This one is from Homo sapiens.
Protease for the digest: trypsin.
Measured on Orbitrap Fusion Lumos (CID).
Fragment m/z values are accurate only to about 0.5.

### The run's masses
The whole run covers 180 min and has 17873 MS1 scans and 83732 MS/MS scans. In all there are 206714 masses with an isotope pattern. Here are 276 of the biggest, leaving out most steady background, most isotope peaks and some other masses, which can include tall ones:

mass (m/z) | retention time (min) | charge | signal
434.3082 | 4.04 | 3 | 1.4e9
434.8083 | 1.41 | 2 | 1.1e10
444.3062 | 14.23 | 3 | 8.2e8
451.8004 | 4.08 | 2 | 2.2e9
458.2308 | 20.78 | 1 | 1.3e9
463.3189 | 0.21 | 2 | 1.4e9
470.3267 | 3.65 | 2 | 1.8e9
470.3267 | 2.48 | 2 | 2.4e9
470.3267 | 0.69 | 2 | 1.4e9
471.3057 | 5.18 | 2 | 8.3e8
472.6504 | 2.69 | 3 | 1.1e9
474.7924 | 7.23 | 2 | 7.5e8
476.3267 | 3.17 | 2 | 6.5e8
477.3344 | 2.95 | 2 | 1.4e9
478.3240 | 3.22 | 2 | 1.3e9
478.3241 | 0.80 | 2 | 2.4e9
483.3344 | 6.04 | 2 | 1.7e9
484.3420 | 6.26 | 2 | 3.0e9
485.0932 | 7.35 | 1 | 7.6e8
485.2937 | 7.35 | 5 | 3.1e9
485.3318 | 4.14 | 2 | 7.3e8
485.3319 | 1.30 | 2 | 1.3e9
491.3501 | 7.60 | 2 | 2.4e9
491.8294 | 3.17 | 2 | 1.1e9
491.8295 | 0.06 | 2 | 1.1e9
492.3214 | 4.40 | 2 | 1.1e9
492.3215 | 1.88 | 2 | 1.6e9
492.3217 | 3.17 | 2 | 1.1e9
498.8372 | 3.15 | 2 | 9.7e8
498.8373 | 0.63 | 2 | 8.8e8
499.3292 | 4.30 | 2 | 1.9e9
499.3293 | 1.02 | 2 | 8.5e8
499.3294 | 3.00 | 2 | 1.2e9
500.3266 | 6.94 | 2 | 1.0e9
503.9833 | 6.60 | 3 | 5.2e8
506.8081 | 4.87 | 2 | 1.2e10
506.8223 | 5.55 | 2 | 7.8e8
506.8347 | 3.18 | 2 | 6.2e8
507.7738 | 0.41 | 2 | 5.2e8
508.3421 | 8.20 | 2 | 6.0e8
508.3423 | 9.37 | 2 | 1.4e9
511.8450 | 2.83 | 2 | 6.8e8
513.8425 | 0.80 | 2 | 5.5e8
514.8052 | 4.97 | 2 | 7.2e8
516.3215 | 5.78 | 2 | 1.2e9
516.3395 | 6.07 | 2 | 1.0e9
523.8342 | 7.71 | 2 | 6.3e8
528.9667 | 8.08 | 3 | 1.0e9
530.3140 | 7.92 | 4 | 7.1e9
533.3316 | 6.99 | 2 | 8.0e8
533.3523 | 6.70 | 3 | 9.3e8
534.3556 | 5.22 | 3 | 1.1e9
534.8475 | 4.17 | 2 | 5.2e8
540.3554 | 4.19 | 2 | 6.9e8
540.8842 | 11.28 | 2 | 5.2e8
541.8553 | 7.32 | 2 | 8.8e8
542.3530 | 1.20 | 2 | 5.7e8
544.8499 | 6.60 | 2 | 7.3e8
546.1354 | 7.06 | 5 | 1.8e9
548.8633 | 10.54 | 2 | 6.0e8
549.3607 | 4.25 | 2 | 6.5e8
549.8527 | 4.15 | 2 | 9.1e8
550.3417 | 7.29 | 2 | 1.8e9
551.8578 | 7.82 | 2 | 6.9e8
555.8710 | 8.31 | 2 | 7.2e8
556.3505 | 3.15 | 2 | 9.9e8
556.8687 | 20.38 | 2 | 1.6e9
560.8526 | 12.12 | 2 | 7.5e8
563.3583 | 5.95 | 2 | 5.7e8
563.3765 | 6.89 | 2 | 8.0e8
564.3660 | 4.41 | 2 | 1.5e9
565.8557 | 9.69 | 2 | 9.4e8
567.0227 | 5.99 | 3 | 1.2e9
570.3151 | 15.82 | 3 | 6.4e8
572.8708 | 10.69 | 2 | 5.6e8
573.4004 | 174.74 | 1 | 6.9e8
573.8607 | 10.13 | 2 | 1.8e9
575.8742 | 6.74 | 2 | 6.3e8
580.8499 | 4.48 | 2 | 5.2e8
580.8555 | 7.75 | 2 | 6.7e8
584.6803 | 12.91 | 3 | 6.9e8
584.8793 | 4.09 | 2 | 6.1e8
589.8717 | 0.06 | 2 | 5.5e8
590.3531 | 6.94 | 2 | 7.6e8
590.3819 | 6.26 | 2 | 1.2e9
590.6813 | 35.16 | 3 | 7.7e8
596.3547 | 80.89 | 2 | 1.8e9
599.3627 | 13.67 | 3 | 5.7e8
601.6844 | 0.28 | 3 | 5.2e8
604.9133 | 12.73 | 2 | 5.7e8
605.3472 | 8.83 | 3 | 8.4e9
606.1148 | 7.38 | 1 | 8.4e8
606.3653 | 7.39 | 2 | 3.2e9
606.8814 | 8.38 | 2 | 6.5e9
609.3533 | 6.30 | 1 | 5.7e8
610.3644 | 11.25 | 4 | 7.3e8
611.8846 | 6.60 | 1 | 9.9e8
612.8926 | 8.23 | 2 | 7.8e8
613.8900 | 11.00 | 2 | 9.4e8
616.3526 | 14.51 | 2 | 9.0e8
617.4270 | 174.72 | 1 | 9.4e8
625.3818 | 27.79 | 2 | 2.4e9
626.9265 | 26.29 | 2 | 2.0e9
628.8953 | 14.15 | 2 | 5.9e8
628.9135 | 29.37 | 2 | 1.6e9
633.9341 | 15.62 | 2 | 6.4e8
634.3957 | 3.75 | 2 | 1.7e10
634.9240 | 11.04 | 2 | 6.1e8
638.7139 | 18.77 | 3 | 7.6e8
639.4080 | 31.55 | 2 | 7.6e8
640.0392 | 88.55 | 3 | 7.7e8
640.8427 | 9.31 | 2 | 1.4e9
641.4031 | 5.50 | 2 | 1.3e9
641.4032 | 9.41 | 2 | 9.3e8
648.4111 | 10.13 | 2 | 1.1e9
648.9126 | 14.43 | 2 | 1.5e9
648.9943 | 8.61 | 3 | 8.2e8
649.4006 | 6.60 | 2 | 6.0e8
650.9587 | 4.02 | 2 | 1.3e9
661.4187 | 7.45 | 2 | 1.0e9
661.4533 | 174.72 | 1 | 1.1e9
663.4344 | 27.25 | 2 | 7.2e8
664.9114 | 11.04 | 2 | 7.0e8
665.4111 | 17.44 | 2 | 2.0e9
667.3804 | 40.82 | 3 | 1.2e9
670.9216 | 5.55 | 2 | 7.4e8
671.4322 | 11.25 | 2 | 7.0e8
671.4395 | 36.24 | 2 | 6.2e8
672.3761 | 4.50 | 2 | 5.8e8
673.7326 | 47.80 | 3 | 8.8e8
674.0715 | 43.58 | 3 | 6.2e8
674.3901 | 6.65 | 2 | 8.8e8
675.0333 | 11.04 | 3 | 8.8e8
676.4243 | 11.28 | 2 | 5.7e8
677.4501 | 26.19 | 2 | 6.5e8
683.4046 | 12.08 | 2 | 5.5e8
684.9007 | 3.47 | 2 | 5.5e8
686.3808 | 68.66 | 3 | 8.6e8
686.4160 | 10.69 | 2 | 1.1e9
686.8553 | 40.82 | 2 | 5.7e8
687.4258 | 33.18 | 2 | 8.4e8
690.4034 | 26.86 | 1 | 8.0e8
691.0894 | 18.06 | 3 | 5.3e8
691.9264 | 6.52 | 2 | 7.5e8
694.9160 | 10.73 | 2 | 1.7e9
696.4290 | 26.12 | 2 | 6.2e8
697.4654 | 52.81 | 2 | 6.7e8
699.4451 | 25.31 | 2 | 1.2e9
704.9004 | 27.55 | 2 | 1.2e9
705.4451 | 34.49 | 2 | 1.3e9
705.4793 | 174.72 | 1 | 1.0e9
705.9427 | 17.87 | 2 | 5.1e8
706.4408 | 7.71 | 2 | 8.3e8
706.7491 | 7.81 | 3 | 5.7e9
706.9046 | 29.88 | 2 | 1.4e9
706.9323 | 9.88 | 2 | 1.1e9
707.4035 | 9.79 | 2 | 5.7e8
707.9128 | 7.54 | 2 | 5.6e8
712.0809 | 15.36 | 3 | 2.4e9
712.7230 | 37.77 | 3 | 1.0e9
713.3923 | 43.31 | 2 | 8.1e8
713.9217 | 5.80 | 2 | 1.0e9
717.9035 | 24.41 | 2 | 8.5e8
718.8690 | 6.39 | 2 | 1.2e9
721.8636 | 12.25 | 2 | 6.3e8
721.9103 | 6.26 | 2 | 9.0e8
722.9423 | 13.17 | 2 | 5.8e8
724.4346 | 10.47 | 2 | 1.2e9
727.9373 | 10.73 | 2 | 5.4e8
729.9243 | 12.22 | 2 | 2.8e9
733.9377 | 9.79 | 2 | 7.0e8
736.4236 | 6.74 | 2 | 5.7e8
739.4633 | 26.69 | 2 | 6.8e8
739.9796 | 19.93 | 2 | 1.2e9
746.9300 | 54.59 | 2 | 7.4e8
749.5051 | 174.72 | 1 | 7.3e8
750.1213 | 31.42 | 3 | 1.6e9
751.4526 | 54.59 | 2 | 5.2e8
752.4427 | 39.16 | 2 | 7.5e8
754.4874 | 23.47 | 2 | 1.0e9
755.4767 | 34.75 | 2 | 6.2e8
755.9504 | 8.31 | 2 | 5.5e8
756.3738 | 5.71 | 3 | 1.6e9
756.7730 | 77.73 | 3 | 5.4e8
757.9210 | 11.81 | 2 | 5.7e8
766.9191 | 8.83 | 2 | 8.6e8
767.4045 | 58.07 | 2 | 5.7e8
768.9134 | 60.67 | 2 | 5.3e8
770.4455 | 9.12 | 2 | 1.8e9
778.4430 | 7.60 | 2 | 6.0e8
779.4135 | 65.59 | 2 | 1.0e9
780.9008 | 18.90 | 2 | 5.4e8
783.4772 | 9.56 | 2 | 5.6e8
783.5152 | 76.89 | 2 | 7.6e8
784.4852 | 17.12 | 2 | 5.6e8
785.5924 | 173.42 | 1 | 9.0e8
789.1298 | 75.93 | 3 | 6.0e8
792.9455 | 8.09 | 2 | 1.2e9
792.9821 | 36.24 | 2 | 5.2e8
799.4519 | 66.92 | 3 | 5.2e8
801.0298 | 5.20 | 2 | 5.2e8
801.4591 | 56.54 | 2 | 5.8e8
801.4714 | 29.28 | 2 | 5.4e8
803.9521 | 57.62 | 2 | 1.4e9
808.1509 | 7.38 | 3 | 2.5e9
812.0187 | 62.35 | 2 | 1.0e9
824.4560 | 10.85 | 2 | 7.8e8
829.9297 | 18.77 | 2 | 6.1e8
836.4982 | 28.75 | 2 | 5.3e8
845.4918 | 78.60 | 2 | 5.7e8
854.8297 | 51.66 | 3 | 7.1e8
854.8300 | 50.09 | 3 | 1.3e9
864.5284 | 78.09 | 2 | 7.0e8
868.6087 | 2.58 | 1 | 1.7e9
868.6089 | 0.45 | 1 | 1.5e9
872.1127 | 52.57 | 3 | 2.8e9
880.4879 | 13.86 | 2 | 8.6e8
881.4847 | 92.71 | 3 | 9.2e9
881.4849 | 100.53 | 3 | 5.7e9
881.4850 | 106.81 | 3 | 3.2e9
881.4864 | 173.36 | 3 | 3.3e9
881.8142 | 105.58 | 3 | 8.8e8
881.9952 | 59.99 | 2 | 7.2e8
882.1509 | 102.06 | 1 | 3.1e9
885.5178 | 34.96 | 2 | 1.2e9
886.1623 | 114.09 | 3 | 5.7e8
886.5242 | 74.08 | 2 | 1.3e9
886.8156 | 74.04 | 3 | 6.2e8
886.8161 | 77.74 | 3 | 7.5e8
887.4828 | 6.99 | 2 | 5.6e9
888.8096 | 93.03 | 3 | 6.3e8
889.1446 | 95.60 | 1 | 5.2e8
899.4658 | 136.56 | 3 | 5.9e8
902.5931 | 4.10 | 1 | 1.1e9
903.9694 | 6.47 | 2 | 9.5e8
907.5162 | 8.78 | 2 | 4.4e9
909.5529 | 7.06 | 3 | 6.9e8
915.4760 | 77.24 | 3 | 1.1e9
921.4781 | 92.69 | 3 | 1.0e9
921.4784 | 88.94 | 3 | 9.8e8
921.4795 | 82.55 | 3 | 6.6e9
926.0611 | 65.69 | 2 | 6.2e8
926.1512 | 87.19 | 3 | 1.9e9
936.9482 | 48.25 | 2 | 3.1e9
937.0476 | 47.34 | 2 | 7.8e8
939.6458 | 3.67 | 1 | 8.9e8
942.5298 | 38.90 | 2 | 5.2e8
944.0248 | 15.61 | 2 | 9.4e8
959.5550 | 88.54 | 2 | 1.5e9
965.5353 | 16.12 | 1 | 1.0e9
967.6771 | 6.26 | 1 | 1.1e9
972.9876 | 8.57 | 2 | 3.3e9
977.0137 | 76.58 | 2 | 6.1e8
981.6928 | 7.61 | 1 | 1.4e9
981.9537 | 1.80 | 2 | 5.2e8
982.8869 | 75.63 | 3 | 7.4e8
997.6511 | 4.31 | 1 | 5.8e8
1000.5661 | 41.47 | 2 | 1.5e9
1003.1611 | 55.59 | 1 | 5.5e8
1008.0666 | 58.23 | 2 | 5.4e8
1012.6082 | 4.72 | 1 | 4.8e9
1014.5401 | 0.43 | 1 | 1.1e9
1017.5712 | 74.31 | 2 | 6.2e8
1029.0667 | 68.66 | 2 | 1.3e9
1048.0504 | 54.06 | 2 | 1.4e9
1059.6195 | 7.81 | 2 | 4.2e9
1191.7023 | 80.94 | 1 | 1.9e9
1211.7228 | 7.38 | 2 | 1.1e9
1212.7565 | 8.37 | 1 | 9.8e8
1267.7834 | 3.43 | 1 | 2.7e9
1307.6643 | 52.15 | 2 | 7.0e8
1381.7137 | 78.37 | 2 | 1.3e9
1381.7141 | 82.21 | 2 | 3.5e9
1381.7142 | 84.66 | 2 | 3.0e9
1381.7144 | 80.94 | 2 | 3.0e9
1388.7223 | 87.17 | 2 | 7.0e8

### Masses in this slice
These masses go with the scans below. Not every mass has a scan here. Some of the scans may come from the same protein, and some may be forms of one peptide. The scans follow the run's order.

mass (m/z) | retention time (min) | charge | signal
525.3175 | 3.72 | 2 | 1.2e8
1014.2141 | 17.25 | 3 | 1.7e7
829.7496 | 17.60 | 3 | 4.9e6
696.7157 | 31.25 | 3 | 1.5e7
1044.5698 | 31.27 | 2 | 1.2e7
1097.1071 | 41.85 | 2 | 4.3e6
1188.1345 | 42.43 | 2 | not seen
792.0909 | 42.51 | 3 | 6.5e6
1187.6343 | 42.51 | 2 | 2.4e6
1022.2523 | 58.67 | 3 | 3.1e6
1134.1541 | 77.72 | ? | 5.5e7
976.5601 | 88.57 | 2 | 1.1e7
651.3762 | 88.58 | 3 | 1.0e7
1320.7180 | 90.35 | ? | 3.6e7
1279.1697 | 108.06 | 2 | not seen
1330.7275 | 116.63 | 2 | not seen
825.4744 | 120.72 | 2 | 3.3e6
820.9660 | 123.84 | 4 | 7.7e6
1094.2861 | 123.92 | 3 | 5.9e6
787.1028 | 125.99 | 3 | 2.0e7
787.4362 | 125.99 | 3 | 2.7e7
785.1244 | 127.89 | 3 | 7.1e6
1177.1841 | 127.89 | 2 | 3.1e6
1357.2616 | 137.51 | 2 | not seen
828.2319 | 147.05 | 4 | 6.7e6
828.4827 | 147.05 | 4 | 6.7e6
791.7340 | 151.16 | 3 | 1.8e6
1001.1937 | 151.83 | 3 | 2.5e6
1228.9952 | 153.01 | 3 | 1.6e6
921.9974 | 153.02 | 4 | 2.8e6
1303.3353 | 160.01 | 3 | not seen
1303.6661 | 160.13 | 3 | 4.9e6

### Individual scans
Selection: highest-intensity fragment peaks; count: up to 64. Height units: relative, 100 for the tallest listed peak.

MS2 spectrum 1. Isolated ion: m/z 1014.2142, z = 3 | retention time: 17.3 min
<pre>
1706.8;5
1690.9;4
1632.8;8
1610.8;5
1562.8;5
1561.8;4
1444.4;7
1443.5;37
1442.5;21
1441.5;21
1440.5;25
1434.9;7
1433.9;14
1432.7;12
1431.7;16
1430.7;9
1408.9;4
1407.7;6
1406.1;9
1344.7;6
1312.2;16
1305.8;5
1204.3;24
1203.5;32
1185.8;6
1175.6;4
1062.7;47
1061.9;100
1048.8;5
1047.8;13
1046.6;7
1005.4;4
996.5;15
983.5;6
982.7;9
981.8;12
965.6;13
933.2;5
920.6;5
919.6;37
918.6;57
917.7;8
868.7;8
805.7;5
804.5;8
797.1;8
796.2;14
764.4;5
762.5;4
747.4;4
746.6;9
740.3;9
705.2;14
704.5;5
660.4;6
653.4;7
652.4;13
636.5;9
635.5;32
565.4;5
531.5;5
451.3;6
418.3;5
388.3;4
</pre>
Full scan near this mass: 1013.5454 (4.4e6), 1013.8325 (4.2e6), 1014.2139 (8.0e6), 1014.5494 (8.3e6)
Leading candidate: (tmtpro)-ILEQEEEEEQ(deam)AGK(tmtpro)PGEPSK(tmtpro)
Confidence: 0.70
Runners-up: (tmtpro)-ILEQEEEEEQAGK(tmtpro)PGEPSK(tmtpro) selected as M+1 0.15; another sequence or form 0.15
From: Serrate RNA effector molecule homolog (SRRT, Q9BXP5)
Ions assigned (first sequence):
418.3 → b1
451.3 → y1
531.5 → b2
635.5 → y3
636.5 → y3 M+1
660.4 → b3
704.5 → y8++
740.3 → y9++
746.6 → y4-H2O
764.4 → y4
917.7 → b5
918.6 → y6
919.6 → y6 M+1
1046.6 → b6
1175.6 → b7
1203.5 → b16++
1312.2 → y18++
1407.7 → y8
1408.9 → y8 M+1
1433.9 → b9
1434.9 → b9 M+1
1562.8 → b10
1690.9 → b12

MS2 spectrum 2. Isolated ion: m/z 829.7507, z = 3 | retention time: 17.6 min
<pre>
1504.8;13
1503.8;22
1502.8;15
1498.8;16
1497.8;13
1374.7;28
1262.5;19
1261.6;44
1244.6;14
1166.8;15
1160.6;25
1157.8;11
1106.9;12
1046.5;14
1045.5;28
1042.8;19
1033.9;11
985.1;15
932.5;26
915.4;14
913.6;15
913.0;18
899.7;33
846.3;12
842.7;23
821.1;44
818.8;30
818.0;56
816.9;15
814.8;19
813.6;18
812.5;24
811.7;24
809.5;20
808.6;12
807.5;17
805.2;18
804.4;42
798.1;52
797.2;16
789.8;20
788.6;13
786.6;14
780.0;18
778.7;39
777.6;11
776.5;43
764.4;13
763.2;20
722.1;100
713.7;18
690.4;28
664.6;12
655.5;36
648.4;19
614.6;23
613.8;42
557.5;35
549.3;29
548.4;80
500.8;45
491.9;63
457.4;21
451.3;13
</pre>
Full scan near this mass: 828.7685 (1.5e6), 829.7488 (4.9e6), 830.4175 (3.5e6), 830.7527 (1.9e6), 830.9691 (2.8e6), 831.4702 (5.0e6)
Leading candidate: (tmtpro)-EDVQHSIITDLQNGNDQTR
Confidence: 0.99
From: DNA polymerase delta catalytic subunit (POLD1, P28340)
Ions assigned:
457.4 → b5++
500.8 → b6++
557.5 → b7++
613.8 → b8++
648.4 → b3
655.5 → b9-H2O++
664.6 → b9++
690.4 → y6
722.1 → b10++
776.5 → b4
777.6 → b4 M+1
778.7 → b11++
804.4 → y7
805.2 → y7 M+1
842.7 → b12++
899.7 → b13++
913.6 → b5
915.4 → y8-NH3
932.5 → y8
985.1 → b15++
1042.8 → b16++
1045.5 → y9
1046.5 → y9 M+1
1106.9 → b17++
1160.6 → y10
1244.6 → y11-NH3
1261.6 → y11
1262.5 → y11 M+1
1374.7 → y12

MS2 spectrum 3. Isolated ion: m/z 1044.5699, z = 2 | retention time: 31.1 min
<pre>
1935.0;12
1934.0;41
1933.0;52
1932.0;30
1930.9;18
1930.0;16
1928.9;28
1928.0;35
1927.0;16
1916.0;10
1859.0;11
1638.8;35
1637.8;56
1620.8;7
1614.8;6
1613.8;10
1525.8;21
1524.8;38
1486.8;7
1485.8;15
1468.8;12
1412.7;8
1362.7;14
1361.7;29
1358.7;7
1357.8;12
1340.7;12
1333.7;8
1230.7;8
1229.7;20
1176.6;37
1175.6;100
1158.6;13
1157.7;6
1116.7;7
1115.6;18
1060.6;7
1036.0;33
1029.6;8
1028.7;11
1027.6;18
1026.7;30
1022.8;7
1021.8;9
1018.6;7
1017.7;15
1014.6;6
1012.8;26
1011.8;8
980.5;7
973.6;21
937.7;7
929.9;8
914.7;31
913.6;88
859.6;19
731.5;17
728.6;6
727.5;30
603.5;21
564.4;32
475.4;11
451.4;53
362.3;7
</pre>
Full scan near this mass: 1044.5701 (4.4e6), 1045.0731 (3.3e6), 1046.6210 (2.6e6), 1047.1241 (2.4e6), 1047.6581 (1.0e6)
Leading candidate: (tmtpro)-GLQQQNSDWYLK(tmtpro)
Confidence: 0.99
From: Ras GTPase-activating-like protein IQGAP1 (IQGAP1, P46940)
Ions assigned:
362.3 → b1
451.4 → y1
475.4 → b2
564.4 → y2
603.5 → b3
727.5 → y3
728.6 → y3 M+1
731.5 → b4
859.6 → b5
913.6 → y4
914.7 → y4 M+1
973.6 → b6
1036.0 → precursor-H2O++
1060.6 → b7
1115.6 → y6
1116.7 → y6 M+1
1157.7 → b8-H2O
1158.6 → b8-NH3
1175.6 → b8
1176.6 → b8 M+1
1229.7 → y7
1230.7 → y7 M+1
1333.7 → a9
1340.7 → y8-NH3
1357.8 → y8
1358.7 → y8 M+1
1361.7 → b9
1362.7 → b9 M+1
1468.8 → y9-NH3
1485.8 → y9
1486.8 → y9 M+1
1524.8 → b10
1525.8 → b10 M+1
1613.8 → y10
1614.8 → y10 M+1
1620.8 → b11-NH3
1637.8 → b11
1638.8 → b11 M+1

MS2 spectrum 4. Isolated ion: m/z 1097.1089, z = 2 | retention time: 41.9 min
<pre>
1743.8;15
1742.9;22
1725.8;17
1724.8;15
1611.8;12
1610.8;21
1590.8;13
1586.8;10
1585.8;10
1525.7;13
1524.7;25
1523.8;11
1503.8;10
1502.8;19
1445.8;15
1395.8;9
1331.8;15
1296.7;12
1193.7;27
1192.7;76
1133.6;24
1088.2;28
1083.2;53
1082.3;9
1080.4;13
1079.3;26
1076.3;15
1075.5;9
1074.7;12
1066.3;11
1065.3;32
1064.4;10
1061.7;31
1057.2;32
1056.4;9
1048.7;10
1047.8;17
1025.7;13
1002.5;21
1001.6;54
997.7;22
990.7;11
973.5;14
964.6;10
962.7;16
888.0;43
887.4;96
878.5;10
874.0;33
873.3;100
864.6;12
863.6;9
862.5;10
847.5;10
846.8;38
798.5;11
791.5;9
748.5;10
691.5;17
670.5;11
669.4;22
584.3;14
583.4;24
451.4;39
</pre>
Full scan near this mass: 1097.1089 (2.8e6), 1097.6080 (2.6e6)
Leading candidate: (tmtpro)-VSANSVYGFTGAQVGK(tmtpro)
Confidence: 0.75
Runners-up: another sequence or form 0.25
From: DNA polymerase delta catalytic subunit (POLD1, P28340), if the peptide is right
Ions assigned:
451.4 → y1
862.5 → b6
964.6 → y7
997.7 → a7
1025.7 → b7
1088.2 → precursor-H2O++
1331.8 → y10
1724.8 → b15-H2O
1742.9 → b15
1743.8 → b15 M+1

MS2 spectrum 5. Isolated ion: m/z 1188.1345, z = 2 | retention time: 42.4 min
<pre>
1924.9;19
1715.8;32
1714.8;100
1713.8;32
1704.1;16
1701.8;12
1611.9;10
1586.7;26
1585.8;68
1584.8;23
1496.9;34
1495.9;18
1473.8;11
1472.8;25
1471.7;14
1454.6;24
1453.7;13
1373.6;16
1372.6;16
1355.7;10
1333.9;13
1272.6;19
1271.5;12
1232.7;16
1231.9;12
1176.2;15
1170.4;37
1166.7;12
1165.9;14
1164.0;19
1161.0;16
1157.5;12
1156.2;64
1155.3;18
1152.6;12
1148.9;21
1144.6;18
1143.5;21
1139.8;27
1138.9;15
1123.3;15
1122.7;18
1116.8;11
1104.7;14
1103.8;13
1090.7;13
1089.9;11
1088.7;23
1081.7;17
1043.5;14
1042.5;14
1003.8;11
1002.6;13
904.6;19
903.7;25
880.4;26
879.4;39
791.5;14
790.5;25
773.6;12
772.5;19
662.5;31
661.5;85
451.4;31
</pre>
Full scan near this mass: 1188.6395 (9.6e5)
Leading candidate: (tmtpro)-SEGGEDYTGATVIEPLK(tmtpro) selected as M+1
Confidence: 0.99
From: DNA polymerase delta catalytic subunit (POLD1, P28340)
Ions assigned:
451.4 → y1
661.5 → y3
662.5 → y3 M+1
772.5 → y4-H2O
773.6 → y4-H2O M+1
790.5 → y4
791.5 → y4 M+1
879.4 → b6
880.4 → b6 M+1
903.7 → y5
1002.6 → y6
1042.5 → b7
1103.8 → y7
1143.5 → b8
1144.6 → b8 M+1
1231.9 → y9
1271.5 → b10
1372.6 → b11
1373.6 → b11 M+1
1453.7 → b12-H2O
1471.7 → b12
1495.9 → y11
1584.8 → b13
1713.8 → b14

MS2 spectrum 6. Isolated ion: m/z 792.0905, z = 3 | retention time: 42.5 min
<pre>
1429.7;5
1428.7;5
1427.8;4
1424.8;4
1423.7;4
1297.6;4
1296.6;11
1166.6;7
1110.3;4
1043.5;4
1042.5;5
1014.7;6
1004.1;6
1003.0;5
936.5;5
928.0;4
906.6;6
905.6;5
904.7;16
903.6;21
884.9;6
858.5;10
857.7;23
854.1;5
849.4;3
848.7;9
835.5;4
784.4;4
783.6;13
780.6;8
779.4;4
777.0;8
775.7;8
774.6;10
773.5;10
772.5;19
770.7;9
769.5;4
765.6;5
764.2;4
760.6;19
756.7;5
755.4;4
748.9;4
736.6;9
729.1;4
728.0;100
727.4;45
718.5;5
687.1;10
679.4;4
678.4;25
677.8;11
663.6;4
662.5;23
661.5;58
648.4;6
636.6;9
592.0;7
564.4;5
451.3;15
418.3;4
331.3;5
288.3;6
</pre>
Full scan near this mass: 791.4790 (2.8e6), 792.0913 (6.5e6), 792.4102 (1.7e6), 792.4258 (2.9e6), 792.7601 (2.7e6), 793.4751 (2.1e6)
Leading candidate: (tmtpro)-SEGGEDYTGATVIEPLK(tmtpro)
Confidence: 0.99
From: DNA polymerase delta catalytic subunit (POLD1, P28340)
Ions assigned:
331.3 → y3++
451.3 → y1
564.4 → y2
592.0 → b9-H2O++
636.6 → b10++
661.5 → y3
662.5 → y3 M+1
677.8 → b11-H2O++
687.1 → b11++
727.4 → b12-H2O++
736.6 → b12++
764.2 → b5
772.5 → y4-H2O
773.5 → y4-H2O M+1
848.7 → b14-H2O++
857.7 → b14++
903.6 → y5
1042.5 → b7
1043.5 → b7 M+1

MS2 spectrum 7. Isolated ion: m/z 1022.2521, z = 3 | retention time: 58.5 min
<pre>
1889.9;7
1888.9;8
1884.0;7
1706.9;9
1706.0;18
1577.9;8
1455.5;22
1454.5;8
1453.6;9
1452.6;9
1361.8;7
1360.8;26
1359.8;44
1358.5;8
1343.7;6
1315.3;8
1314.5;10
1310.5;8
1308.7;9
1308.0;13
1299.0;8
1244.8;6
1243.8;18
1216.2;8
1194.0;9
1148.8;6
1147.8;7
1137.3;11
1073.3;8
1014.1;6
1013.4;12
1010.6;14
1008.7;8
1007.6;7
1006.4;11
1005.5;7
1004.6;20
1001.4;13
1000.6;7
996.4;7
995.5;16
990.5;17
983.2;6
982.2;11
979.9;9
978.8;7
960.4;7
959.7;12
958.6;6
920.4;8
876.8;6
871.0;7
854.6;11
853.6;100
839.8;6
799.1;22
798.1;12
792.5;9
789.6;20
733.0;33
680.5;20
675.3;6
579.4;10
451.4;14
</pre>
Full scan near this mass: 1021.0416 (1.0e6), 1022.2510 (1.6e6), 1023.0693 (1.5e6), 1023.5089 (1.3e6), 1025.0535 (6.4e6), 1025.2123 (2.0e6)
Leading candidate: (tmtpro)-K(tmtpro)QELIEDLQPDINQNVQK(tmtpro)
Confidence: 0.99
From: Protein Hook homolog 1 (HOOK1, Q9UJC3)
Ions assigned:
451.4 → y1
579.4 → y2
675.3 → b6++
680.5 → y9++
733.0 → b7++
789.6 → b8++
792.5 → y4
853.6 → b9++
920.4 → y5
959.7 → b11++
979.9 → y14++
1073.3 → b13++
1137.3 → b14++
1147.8 → y7
1148.8 → y7 M+1
1194.0 → b15++
1243.8 → b16++
1308.0 → b17++
1359.8 → y9
1360.8 → y9 M+1
1577.9 → b8
1706.0 → b9
1706.9 → b9 M+1

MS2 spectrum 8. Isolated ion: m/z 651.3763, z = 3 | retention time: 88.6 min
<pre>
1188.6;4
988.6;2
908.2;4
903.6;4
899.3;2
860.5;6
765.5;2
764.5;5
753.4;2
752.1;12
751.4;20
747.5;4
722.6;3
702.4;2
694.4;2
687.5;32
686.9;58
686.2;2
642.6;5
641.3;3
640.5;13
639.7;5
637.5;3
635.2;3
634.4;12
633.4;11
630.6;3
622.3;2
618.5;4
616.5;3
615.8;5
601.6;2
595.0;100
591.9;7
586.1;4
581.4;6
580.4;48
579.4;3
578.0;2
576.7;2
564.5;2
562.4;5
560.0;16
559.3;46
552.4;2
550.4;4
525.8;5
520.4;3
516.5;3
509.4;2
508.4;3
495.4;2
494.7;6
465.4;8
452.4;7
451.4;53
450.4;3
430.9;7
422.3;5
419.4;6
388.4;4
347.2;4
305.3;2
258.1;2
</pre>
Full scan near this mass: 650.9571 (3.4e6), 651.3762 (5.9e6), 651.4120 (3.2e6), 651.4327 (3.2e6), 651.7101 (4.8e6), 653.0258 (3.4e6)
Leading candidate: (tmtpro)-ALEELQEALAEK(tmtpro)
Confidence: 0.99
From: Protein Hook homolog 1 (HOOK1, Q9UJC3)
Ions assigned:
451.4 → y1
452.4 → y1 M+1
559.3 → b7++
562.4 → y2-H2O
580.4 → y2
581.4 → y2 M+1
595.0 → b8++
618.5 → b3
633.4 → y3-H2O
634.4 → y3-NH3
635.2 → y3-NH3 M+1
686.9 → b10++
751.4 → b11++
764.5 → y4
765.5 → y4 M+1
860.5 → b5
988.6 → b6
1188.6 → b8

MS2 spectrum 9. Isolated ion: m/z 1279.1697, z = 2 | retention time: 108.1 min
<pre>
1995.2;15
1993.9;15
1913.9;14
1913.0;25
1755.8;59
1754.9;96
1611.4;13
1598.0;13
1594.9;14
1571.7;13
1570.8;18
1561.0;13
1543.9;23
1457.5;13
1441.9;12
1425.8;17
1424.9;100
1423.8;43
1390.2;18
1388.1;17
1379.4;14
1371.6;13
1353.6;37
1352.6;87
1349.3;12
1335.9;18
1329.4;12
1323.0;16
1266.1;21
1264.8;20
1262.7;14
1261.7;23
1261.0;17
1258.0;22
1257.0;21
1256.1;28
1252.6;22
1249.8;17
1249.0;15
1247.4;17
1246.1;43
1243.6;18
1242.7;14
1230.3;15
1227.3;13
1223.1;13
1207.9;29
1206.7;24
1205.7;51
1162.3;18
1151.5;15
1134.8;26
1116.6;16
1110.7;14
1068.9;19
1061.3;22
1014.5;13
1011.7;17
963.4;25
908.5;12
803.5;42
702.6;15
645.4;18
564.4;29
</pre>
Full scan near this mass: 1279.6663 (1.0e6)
Leading candidate: (tmtpro)-VAGLGTPSFAPYEANVDFEIR
Confidence: 0.90
From: DNA polymerase delta catalytic subunit (POLD1, P28340)
Ions assigned:
564.4 → y4
645.4 → b4
702.6 → b5
803.5 → b6
963.4 → y8
1116.6 → b9-H2O
1205.7 → b10
1206.7 → b10 M+1
1352.6 → y11
1353.6 → y11 M+1
1423.8 → y12
1570.8 → y13
1571.7 → y13 M+1
1594.9 → b13
1754.9 → y15
1755.8 → y15 M+1
1913.0 → y17
1913.9 → y17 M+1

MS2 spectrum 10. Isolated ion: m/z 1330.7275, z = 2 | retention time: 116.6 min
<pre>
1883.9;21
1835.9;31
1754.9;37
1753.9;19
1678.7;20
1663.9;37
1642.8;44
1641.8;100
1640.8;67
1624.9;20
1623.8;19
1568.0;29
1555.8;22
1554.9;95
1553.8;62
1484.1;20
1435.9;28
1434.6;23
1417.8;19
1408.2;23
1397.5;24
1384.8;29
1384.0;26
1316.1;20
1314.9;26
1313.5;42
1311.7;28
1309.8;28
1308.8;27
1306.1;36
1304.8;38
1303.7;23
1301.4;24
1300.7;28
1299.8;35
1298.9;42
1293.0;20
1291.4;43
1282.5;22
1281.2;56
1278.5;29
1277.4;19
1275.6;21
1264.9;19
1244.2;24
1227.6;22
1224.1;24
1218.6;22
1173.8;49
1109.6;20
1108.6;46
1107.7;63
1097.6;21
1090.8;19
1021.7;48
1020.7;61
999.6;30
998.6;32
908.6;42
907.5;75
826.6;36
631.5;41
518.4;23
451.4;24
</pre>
Leading candidate: (tmtpro)-NVIFEISPTEEVGDFEVK(tmtpro)
Confidence: 0.90
From: Ras GTPase-activating-like protein IQGAP1 (IQGAP1, P46940)
Ions assigned:
451.4 → y1
518.4 → b2
631.5 → b3
826.6 → y4
907.5 → b5
908.6 → b5 M+1
998.6 → y6
1020.7 → b6
1021.7 → b6 M+1
1097.6 → y7
1107.7 → b7
1108.6 → b7 M+1
1417.8 → b10-NH3
1553.8 → y11
1623.8 → y12-NH3
1624.9 → y12-NH3 M+1
1640.8 → y12
1753.9 → y13

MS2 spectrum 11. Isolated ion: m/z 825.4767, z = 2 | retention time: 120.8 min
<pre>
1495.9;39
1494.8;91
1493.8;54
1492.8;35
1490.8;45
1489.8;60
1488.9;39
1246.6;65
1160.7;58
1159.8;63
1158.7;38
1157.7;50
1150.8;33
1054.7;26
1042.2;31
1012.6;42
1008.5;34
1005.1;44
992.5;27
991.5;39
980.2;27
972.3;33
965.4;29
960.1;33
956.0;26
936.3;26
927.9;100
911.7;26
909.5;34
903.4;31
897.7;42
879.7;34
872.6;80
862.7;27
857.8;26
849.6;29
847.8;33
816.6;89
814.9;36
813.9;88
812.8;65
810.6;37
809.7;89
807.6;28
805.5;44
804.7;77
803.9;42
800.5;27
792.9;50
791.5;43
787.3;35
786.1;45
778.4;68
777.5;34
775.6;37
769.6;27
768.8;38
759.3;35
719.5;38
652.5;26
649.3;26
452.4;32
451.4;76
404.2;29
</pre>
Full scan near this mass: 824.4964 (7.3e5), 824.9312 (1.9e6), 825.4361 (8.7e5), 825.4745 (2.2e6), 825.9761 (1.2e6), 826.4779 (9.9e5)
Leading candidate: (tmtpro)-VQMDMLQVLLR
Confidence: 0.85
Runners-up: another sequence or form 0.15
From: DNA polymerase delta catalytic subunit (POLD1, P28340)
Ions assigned:
404.2 → b1
778.4 → b4
816.6 → precursor-H2O++
872.6 → y7
909.5 → b5
1246.6 → y10

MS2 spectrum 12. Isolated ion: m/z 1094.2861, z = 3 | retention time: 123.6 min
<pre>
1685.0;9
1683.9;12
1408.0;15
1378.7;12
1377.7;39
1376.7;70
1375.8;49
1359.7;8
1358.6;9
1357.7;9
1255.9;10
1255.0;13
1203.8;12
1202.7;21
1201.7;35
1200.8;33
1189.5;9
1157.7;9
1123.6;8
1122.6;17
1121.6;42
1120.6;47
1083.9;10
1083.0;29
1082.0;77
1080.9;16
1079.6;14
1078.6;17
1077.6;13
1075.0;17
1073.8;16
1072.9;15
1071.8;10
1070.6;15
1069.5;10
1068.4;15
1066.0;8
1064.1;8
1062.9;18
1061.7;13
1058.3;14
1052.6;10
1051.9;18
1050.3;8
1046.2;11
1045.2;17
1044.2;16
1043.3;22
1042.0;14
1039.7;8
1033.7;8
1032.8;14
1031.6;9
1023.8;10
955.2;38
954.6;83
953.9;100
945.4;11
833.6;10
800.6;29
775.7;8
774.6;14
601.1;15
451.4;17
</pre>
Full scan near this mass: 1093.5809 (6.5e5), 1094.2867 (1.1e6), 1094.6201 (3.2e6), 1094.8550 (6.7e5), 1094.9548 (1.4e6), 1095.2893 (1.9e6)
Leading candidate: (tmtpro)-TQLWASEPGTPPLPTSLPSQNPILK(tmtpro)
Confidence: 0.90
From: Serrate RNA effector molecule homolog (SRRT, Q9BXP5)
Ions assigned:
451.4 → y1
601.1 → y8++
774.6 → y4
775.7 → y4 M+1
833.6 → b4
953.9 → y15++
1023.8 → y17-H2O++
1032.8 → y17++
1080.9 → b18-H2O++ or y18++
1120.6 → b7
1121.6 → b7 M+1
1189.5 → y20++
1200.8 → y8
1357.7 → b10-H2O
1375.8 → b10

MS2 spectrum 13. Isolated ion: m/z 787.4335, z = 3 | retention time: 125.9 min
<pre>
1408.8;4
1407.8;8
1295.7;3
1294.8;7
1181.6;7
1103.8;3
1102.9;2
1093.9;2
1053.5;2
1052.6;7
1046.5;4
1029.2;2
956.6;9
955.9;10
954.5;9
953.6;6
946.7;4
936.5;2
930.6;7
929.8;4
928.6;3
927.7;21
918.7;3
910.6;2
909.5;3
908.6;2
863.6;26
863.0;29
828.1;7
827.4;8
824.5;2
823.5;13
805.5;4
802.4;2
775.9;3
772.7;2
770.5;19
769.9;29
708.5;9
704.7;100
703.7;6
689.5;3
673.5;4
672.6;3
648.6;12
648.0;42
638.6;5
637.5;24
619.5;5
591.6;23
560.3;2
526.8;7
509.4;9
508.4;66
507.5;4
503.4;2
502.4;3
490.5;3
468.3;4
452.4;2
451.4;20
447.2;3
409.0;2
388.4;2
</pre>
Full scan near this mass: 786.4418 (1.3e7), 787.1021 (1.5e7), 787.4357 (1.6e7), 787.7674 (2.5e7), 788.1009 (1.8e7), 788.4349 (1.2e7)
Leading candidate: no reliable match

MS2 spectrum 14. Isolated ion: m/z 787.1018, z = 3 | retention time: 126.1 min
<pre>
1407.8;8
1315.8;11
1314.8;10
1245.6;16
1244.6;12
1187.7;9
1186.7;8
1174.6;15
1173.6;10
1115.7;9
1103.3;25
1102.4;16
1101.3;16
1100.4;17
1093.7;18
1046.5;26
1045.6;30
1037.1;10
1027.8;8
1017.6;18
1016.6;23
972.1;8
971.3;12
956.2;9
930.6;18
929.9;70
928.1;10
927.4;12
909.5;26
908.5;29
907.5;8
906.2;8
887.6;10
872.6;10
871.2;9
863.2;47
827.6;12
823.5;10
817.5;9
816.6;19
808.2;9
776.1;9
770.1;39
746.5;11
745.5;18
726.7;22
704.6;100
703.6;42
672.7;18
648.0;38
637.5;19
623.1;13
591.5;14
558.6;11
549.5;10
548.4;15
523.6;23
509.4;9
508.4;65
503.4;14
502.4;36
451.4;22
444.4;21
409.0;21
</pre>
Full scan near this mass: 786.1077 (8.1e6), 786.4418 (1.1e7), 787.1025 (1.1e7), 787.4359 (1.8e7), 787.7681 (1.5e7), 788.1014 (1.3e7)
Leading candidate: (tmtpro)-LEGVLAEVAQHYQDTLIR
Confidence: 0.99
From: Ras GTPase-activating-like protein IQGAP1 (IQGAP1, P46940)
Ions assigned:
502.4 → y4
503.4 → y4 M+1
623.1 → y10++
648.0 → y17+++
672.7 → y11++
703.6 → b4
726.7 → b11++
745.5 → y6
746.5 → y6 M+1
808.2 → b12++
816.6 → b5
817.5 → b5 M+1
863.2 → b13-H2O++
887.6 → b6
908.5 → y7
929.9 → b14++
1016.6 → b7
1017.6 → b7 M+1
1045.6 → y8
1115.7 → b8
1173.6 → y9
1186.7 → b9
1244.6 → y10
1314.8 → b10

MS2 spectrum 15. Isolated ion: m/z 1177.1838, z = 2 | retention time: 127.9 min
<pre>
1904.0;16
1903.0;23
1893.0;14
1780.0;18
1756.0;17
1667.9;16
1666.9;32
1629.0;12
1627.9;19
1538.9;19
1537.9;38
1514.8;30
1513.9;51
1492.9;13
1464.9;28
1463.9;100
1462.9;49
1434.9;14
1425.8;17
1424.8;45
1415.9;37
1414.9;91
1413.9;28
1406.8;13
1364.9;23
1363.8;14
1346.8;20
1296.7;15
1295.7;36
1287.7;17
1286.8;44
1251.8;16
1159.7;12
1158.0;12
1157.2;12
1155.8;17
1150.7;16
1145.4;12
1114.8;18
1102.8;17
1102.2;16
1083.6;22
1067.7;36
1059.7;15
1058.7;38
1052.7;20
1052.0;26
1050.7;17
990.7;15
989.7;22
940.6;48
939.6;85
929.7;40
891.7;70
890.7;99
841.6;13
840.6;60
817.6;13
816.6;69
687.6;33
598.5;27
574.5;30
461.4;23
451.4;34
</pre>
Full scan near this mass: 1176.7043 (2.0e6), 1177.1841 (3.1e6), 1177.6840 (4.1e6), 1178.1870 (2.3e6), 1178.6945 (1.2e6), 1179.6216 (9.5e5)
Leading candidate: (tmtpro)-GVLLEIEDLQVNQFK(tmtpro)
Confidence: 0.99
From: Ras GTPase-activating-like protein IQGAP1 (IQGAP1, P46940)
Ions assigned:
451.4 → y1
461.4 → b2
574.5 → b3
598.5 → y2
687.6 → b4
816.6 → b5
817.6 → b5 M+1
840.6 → y4
841.6 → y4 M+1
890.7 → y12++
929.7 → b6
939.6 → y5
940.6 → y5 M+1
1050.7 → y6-NH3
1058.7 → b7
1059.7 → b7 M+1
1067.7 → y6
1155.8 → b8-H2O
1286.8 → b9
1287.7 → b9 M+1
1295.7 → y8
1296.7 → y8 M+1
1406.8 → y9-H2O
1414.9 → b10
1415.9 → b10 M+1
1424.8 → y9
1425.8 → y9 M+1
1513.9 → b11
1514.8 → b11 M+1
1537.9 → y10
1538.9 → y10 M+1
1627.9 → b12
1629.0 → b12 M+1
1666.9 → y11
1667.9 → y11 M+1
1756.0 → b13
1780.0 → y12
1893.0 → y13
1903.0 → b14
1904.0 → b14 M+1

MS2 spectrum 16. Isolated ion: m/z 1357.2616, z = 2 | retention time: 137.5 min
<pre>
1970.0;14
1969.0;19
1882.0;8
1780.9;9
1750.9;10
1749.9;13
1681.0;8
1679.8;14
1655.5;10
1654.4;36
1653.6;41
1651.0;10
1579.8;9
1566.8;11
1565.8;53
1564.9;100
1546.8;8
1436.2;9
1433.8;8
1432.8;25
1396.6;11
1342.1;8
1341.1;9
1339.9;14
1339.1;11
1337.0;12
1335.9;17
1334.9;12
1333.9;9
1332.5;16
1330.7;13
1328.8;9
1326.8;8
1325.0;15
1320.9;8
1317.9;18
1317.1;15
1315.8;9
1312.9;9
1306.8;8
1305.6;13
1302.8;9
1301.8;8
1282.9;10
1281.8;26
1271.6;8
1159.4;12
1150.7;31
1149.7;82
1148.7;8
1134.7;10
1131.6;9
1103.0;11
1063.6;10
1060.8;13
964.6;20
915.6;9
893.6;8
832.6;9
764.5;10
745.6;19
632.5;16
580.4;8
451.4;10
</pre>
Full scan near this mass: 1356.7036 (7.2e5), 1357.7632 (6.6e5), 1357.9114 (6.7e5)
Leading candidate: (tmtpro)-TILLSTTDPADFAVAEALEK(tmtpro)
Confidence: 0.99
From: Afadin (AFDN, P55196)
Ions assigned:
451.4 → y1
580.4 → y2
632.5 → b3
745.6 → b4
764.5 → y4
832.6 → b5
893.6 → y5
915.6 → b6-H2O
964.6 → y6
1063.6 → y7
1131.6 → b8-H2O
1134.7 → y8
1149.7 → b8
1150.7 → b8 M+1
1281.8 → y9
1282.9 → y9 M+1
1317.9 → b10
1432.8 → b11
1433.8 → b11 M+1
1546.8 → y12-H2O
1564.9 → y12
1565.8 → y12 M+1
1579.8 → b12
1651.0 → b13
1679.8 → y13
1681.0 → y13 M+1
1749.9 → b14
1750.9 → b14 M+1
1780.9 → y14
1882.0 → y15
1969.0 → y16
1970.0 → y16 M+1

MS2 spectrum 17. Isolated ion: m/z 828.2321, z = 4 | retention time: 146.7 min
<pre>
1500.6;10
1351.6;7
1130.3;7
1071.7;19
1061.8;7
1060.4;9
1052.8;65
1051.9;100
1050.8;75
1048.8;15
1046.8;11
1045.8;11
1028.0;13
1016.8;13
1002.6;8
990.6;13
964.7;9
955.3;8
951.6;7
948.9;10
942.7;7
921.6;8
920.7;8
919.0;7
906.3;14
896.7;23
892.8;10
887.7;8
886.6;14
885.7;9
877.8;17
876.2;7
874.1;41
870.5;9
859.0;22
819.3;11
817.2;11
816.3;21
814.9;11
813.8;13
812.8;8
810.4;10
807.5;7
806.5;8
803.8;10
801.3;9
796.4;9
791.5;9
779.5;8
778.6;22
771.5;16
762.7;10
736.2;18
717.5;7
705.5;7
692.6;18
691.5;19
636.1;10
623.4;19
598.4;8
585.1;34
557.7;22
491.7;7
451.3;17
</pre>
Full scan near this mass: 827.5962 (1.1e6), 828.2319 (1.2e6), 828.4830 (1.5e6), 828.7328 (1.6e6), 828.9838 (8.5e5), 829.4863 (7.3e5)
Leading candidate: (tmtpro)-AVTDK(tmtpro)FLSAIVSSVDK(tmtpro)IPYGMR
Confidence: 0.99
From: Ras GTPase-activating-like protein IQGAP1 (IQGAP1, P46940)
Ions assigned:
585.1 → y7++
623.4 → y5
636.1 → b6++
691.5 → b4
771.5 → b9++
874.1 → y18+++
876.2 → y13-H2O++
877.8 → b11++
920.7 → y14++
955.3 → y15-H2O++
1002.6 → b20+++
1071.7 → b15++

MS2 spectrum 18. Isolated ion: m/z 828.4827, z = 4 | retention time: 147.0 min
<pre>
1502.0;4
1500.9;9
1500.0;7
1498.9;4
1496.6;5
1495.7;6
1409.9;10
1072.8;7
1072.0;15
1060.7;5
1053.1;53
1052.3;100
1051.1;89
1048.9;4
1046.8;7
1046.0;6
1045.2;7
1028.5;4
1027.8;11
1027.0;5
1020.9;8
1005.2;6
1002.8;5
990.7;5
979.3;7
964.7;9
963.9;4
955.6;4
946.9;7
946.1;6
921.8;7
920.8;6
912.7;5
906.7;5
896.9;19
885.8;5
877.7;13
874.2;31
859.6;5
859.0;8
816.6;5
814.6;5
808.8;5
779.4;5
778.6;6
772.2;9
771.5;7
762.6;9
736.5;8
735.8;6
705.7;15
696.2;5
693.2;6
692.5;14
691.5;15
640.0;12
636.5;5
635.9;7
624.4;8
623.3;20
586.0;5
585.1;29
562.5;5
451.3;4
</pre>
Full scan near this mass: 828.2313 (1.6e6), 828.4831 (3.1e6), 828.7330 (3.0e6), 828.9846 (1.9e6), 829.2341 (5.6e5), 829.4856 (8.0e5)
Leading candidate: (tmtpro)-AVTDK(tmtpro)FLSAIVSSVDK(tmtpro)IPYGMR selected as M+1
Confidence: 0.99
From: Ras GTPase-activating-like protein IQGAP1 (IQGAP1, P46940)
Ions assigned:
562.5 → b5++
585.1 → y7++
623.3 → y5
624.4 → y5 M+1
691.5 → b4
736.5 → y6
762.6 → b9-H2O++
859.0 → b16+++
874.2 → y18+++
877.7 → b11++
896.9 → b17+++
920.8 → y14++
964.7 → b13++
1020.9 → y16++
1072.0 → b15++

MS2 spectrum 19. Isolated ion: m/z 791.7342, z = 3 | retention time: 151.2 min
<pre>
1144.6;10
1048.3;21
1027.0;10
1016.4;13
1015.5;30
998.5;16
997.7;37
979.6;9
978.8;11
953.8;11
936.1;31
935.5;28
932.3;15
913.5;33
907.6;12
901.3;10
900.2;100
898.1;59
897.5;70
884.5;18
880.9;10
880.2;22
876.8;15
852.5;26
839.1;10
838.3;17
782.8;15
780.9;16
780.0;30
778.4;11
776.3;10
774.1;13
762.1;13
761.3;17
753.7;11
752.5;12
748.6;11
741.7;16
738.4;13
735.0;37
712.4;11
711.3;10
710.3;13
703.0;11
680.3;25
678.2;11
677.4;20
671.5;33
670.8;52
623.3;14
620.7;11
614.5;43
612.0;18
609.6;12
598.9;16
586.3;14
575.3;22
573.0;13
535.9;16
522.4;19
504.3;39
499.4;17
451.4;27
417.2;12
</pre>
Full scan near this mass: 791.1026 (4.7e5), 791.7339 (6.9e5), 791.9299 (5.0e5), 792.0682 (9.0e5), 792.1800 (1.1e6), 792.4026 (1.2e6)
Leading candidate: (tmtpro)-FMDSVIFTLYNYASNQR
Confidence: 0.99
From: Ras GTPase-activating-like protein IQGAP1 (IQGAP1, P46940)
Ions assigned:
417.2 → y3
504.3 → y4
575.3 → y5
614.5 → b8-H2O++
623.3 → b8++
670.8 → b9-H2O++
738.4 → y6
852.5 → y7
884.5 → b5
900.2 → b12++
935.5 → b13++
997.7 → b6
998.5 → b6 M+1
1015.5 → y8
1016.4 → y8 M+1
1144.6 → b7

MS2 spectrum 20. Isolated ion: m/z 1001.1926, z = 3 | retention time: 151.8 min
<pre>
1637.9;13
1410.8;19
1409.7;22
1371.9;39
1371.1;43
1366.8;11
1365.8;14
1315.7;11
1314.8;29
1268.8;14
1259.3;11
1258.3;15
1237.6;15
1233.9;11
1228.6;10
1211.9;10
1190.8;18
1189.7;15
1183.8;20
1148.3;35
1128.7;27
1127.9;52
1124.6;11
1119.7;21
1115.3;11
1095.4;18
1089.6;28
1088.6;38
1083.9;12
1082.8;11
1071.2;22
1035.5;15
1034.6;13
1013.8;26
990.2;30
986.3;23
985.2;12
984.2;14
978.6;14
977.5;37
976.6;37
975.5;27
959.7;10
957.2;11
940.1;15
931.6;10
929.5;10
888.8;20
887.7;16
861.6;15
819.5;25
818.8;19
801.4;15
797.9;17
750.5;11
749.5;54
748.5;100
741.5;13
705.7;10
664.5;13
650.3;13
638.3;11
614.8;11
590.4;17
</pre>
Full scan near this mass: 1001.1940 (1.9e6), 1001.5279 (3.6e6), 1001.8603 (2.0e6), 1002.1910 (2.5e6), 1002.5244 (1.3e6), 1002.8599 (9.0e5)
Leading candidate: (tmtpro)-IMDPDVITGYNIQNFDLPYLISR
Confidence: 0.90
From: DNA polymerase delta catalytic subunit (POLD1, P28340)
Ions assigned:
664.5 → b3
748.5 → y6
749.5 → y6 M+1
861.6 → y7
940.1 → b14++
975.5 → b6
976.6 → y8
1013.8 → b15++ or y17++
1071.2 → b16++
1088.6 → b7
1089.6 → b7 M+1
1127.9 → b17++
1189.7 → b8
1237.6 → y10
1365.8 → y11
1366.8 → y11 M+1
1371.1 → b21++
1409.7 → b10
1410.8 → b10 M+1

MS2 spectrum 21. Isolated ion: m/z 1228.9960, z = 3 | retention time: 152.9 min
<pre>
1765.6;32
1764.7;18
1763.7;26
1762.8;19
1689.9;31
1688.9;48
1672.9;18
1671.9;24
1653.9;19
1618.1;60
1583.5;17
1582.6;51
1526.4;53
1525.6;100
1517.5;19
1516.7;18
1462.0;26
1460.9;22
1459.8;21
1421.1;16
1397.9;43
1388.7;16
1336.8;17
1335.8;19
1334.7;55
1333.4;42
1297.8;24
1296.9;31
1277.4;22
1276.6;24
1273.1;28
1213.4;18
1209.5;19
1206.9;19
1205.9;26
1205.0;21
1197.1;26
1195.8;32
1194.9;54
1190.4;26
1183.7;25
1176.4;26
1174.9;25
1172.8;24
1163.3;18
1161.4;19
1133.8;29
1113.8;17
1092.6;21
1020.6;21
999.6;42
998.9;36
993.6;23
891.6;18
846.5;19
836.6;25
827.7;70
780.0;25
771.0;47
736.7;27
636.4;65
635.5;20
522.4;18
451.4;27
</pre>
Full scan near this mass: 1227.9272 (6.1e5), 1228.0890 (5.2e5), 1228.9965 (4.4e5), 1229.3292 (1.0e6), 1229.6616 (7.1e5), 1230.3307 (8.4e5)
Leading candidate: (tmtpro)-SEDPLFVLEHSLPIDTQYYLEQQLAK(tmtpro)
Confidence: 0.99
From: DNA polymerase delta catalytic subunit (POLD1, P28340)
Ions assigned:
451.4 → y1
522.4 → y2
635.5 → y3
636.4 → b3
736.7 → b10++
780.0 → b11++
827.7 → y18+++
836.6 → b12++
846.5 → b5
891.6 → y5
993.6 → b6
998.9 → b15++ or y14-H2O++
1020.6 → y6
1092.6 → b7
1113.8 → b17++
1133.8 → y7
1176.4 → y17++
1194.9 → b18++
1296.9 → y8
1297.8 → y8 M+1
1333.4 → b20++
1334.7 → b9
1335.8 → b9 M+1
1397.9 → b21++
1459.8 → y9
1460.9 → y9 M+1
1462.0 → b22++
1525.6 → y23++
1582.6 → b24++
1618.1 → b25++
1688.9 → y11
1689.9 → y11 M+1

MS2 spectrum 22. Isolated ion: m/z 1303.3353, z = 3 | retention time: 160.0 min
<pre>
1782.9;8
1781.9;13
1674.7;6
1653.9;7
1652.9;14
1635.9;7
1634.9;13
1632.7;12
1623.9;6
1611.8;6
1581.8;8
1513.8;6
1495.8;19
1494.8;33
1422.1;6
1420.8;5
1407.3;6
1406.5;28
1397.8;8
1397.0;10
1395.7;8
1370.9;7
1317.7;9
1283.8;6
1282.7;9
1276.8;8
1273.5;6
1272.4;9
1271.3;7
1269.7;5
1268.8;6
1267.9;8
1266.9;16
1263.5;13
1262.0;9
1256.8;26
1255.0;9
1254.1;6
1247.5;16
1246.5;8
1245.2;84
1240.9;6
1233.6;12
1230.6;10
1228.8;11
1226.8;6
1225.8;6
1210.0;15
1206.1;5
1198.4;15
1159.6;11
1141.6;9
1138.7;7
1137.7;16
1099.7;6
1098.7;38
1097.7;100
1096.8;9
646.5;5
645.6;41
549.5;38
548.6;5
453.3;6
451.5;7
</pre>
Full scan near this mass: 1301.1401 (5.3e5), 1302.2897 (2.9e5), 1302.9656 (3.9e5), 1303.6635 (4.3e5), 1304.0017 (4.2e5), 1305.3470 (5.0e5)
Leading candidate: (tmtpro)-NITDYLIEEVSAEEEELLGSSGGAPPEEPPK(tmtpro)
Confidence: 0.90
From: Serrate RNA effector molecule homolog (SRRT, Q9BXP5)
Ions assigned:
451.5 → y1
548.6 → y2
549.5 → y7++
645.6 → y3
646.5 → y3 M+1
1097.7 → y7
1098.7 → y7 M+1
1137.7 → b7
1138.7 → b7 M+1
1141.6 → b17++
1198.4 → b18++
1225.8 → y9
1226.8 → b19++
1266.9 → b8
1267.9 → b8 M+1
1282.7 → y10
1283.8 → y10 M+1
1370.9 → b23++
1395.7 → b9
1406.5 → b24++
1494.8 → b10
1495.8 → b10 M+1
1513.8 → y13
1581.8 → b11
1632.7 → b28++
1634.9 → b12-H2O
1652.9 → b12
1653.9 → b12 M+1
1781.9 → b13
1782.9 → b13 M+1

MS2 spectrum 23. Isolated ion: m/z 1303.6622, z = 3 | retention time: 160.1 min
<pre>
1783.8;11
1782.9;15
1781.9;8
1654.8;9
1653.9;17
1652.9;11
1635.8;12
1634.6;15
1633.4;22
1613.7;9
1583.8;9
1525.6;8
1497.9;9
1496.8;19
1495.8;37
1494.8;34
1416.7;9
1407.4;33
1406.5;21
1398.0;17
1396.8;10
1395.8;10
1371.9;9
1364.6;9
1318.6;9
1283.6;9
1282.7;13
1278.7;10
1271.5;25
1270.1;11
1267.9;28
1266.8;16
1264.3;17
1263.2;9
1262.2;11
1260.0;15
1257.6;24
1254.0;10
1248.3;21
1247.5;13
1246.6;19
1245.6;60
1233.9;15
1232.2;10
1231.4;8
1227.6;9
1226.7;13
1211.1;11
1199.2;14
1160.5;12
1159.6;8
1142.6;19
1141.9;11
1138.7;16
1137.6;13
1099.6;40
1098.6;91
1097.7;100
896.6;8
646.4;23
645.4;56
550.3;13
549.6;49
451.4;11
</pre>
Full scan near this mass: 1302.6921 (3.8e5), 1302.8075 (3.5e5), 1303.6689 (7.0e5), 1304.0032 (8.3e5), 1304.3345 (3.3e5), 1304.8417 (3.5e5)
Leading candidate: (tmtpro)-NITDYLIEEVSAEEEELLGSSGGAPPEEPPK(tmtpro) selected as M+1
Confidence: 0.50
Runners-up: (tmtpro)-N(deam)ITDYLIEEVSAEEEELLGSSGGAPPEEPPK(tmtpro) 0.10; another sequence or form 0.40
From: Serrate RNA effector molecule homolog (SRRT, Q9BXP5), if the peptide is right
Ions assigned (first sequence):
451.4 → y1
549.6 → y7++
645.4 → y3
646.4 → y3 M+1
1097.7 → y7
1137.6 → b7
1141.9 → b17++
1226.7 → b19++
1248.3 → y22-H2O++
1257.6 → y22++
1266.8 → b8
1270.1 → b20++
1282.7 → y10
1283.6 → y10 M+1
1395.8 → b9
1396.8 → b9 M+1
1406.5 → b24++
1494.8 → b10
1495.8 → y13-H2O
1496.8 → y13-H2O M+1
1652.9 → b12
1781.9 → b13

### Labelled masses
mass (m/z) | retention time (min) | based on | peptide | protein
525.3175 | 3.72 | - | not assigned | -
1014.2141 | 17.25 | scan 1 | (tmtpro)-ILEQEEEEEQ(deam)AGK(tmtpro)PGEPSK(tmtpro) (uncertain) | SRRT
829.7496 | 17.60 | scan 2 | (tmtpro)-EDVQHSIITDLQNGNDQTR | POLD1
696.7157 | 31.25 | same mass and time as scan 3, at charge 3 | (tmtpro)-GLQQQNSDWYLK(tmtpro) | IQGAP1
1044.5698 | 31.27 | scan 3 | (tmtpro)-GLQQQNSDWYLK(tmtpro) | IQGAP1
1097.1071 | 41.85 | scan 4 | (tmtpro)-VSANSVYGFTGAQVGK(tmtpro) (uncertain) | POLD1, if the peptide is right
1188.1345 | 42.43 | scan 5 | (tmtpro)-SEGGEDYTGATVIEPLK(tmtpro) selected as M+1 | POLD1
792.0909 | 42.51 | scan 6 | (tmtpro)-SEGGEDYTGATVIEPLK(tmtpro) | POLD1
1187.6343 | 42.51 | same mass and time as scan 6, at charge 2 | (tmtpro)-SEGGEDYTGATVIEPLK(tmtpro) | POLD1
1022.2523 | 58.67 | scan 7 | (tmtpro)-K(tmtpro)QELIEDLQPDINQNVQK(tmtpro) | HOOK1
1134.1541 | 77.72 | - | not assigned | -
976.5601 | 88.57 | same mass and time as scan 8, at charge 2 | (tmtpro)-ALEELQEALAEK(tmtpro) | HOOK1
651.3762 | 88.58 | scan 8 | (tmtpro)-ALEELQEALAEK(tmtpro) | HOOK1
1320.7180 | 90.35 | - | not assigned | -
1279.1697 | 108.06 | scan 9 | (tmtpro)-VAGLGTPSFAPYEANVDFEIR | POLD1
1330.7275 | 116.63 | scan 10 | (tmtpro)-NVIFEISPTEEVGDFEVK(tmtpro) | IQGAP1
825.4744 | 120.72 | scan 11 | (tmtpro)-VQMDMLQVLLR | POLD1
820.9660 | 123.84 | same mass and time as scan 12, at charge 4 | (tmtpro)-TQLWASEPGTPPLPTSLPSQNPILK(tmtpro) | SRRT
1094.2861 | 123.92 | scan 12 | (tmtpro)-TQLWASEPGTPPLPTSLPSQNPILK(tmtpro) | SRRT
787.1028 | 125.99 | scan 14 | (tmtpro)-LEGVLAEVAQHYQDTLIR | IQGAP1
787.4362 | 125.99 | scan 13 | not assigned | -
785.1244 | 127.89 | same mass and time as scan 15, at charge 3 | (tmtpro)-GVLLEIEDLQVNQFK(tmtpro) | IQGAP1
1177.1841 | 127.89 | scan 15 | (tmtpro)-GVLLEIEDLQVNQFK(tmtpro) | IQGAP1
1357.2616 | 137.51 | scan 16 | (tmtpro)-TILLSTTDPADFAVAEALEK(tmtpro) | AFDN
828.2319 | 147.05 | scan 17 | (tmtpro)-AVTDK(tmtpro)FLSAIVSSVDK(tmtpro)IPYGMR | IQGAP1
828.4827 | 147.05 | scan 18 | (tmtpro)-AVTDK(tmtpro)FLSAIVSSVDK(tmtpro)IPYGMR selected as M+1 | IQGAP1
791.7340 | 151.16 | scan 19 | (tmtpro)-FMDSVIFTLYNYASNQR | IQGAP1
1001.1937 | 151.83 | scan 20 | (tmtpro)-IMDPDVITGYNIQNFDLPYLISR | POLD1
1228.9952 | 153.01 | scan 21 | (tmtpro)-SEDPLFVLEHSLPIDTQYYLEQQLAK(tmtpro) | POLD1
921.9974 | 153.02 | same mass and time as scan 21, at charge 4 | (tmtpro)-SEDPLFVLEHSLPIDTQYYLEQQLAK(tmtpro) | POLD1
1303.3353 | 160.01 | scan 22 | (tmtpro)-NITDYLIEEVSAEEEELLGSSGGAPPEEPPK(tmtpro) | SRRT
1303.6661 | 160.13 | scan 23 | (tmtpro)-NITDYLIEEVSAEEEELLGSSGGAPPEEPPK(tmtpro) selected as M+1 (only a guess) | SRRT, if the peptide is right

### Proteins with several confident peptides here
- Scans 1, 12 and 22: 3 peptides of Serrate RNA effector molecule homolog (SRRT, Q9BXP5). These scans cover residues 267-285 and 535-590 of its 876 residues. Scan 23 may belong here too.
- Scans 2, 5, 6, 9, 11, 20 and 21: 6 peptides of DNA polymerase delta catalytic subunit (POLD1, P28340). These scans cover residues 233-253, 387-409, 455-465, 487-505, 575-591 and 939-964 of its 1107 residues. Scan 4 may belong here too.
- Scans 3, 10, 14, 15, 17, 18 and 19: 6 peptides of Ras GTPase-activating-like protein IQGAP1 (IQGAP1, P46940). These scans cover residues 337-348, 568-585, 1001-1017, 1140-1161 and 1572-1604 of its 1657 residues.
- Scans 7 and 8: 2 peptides of Protein Hook homolog 1 (HOOK1, Q9UJC3). These scans cover residues 183-194 and 567-584 of its 728 residues.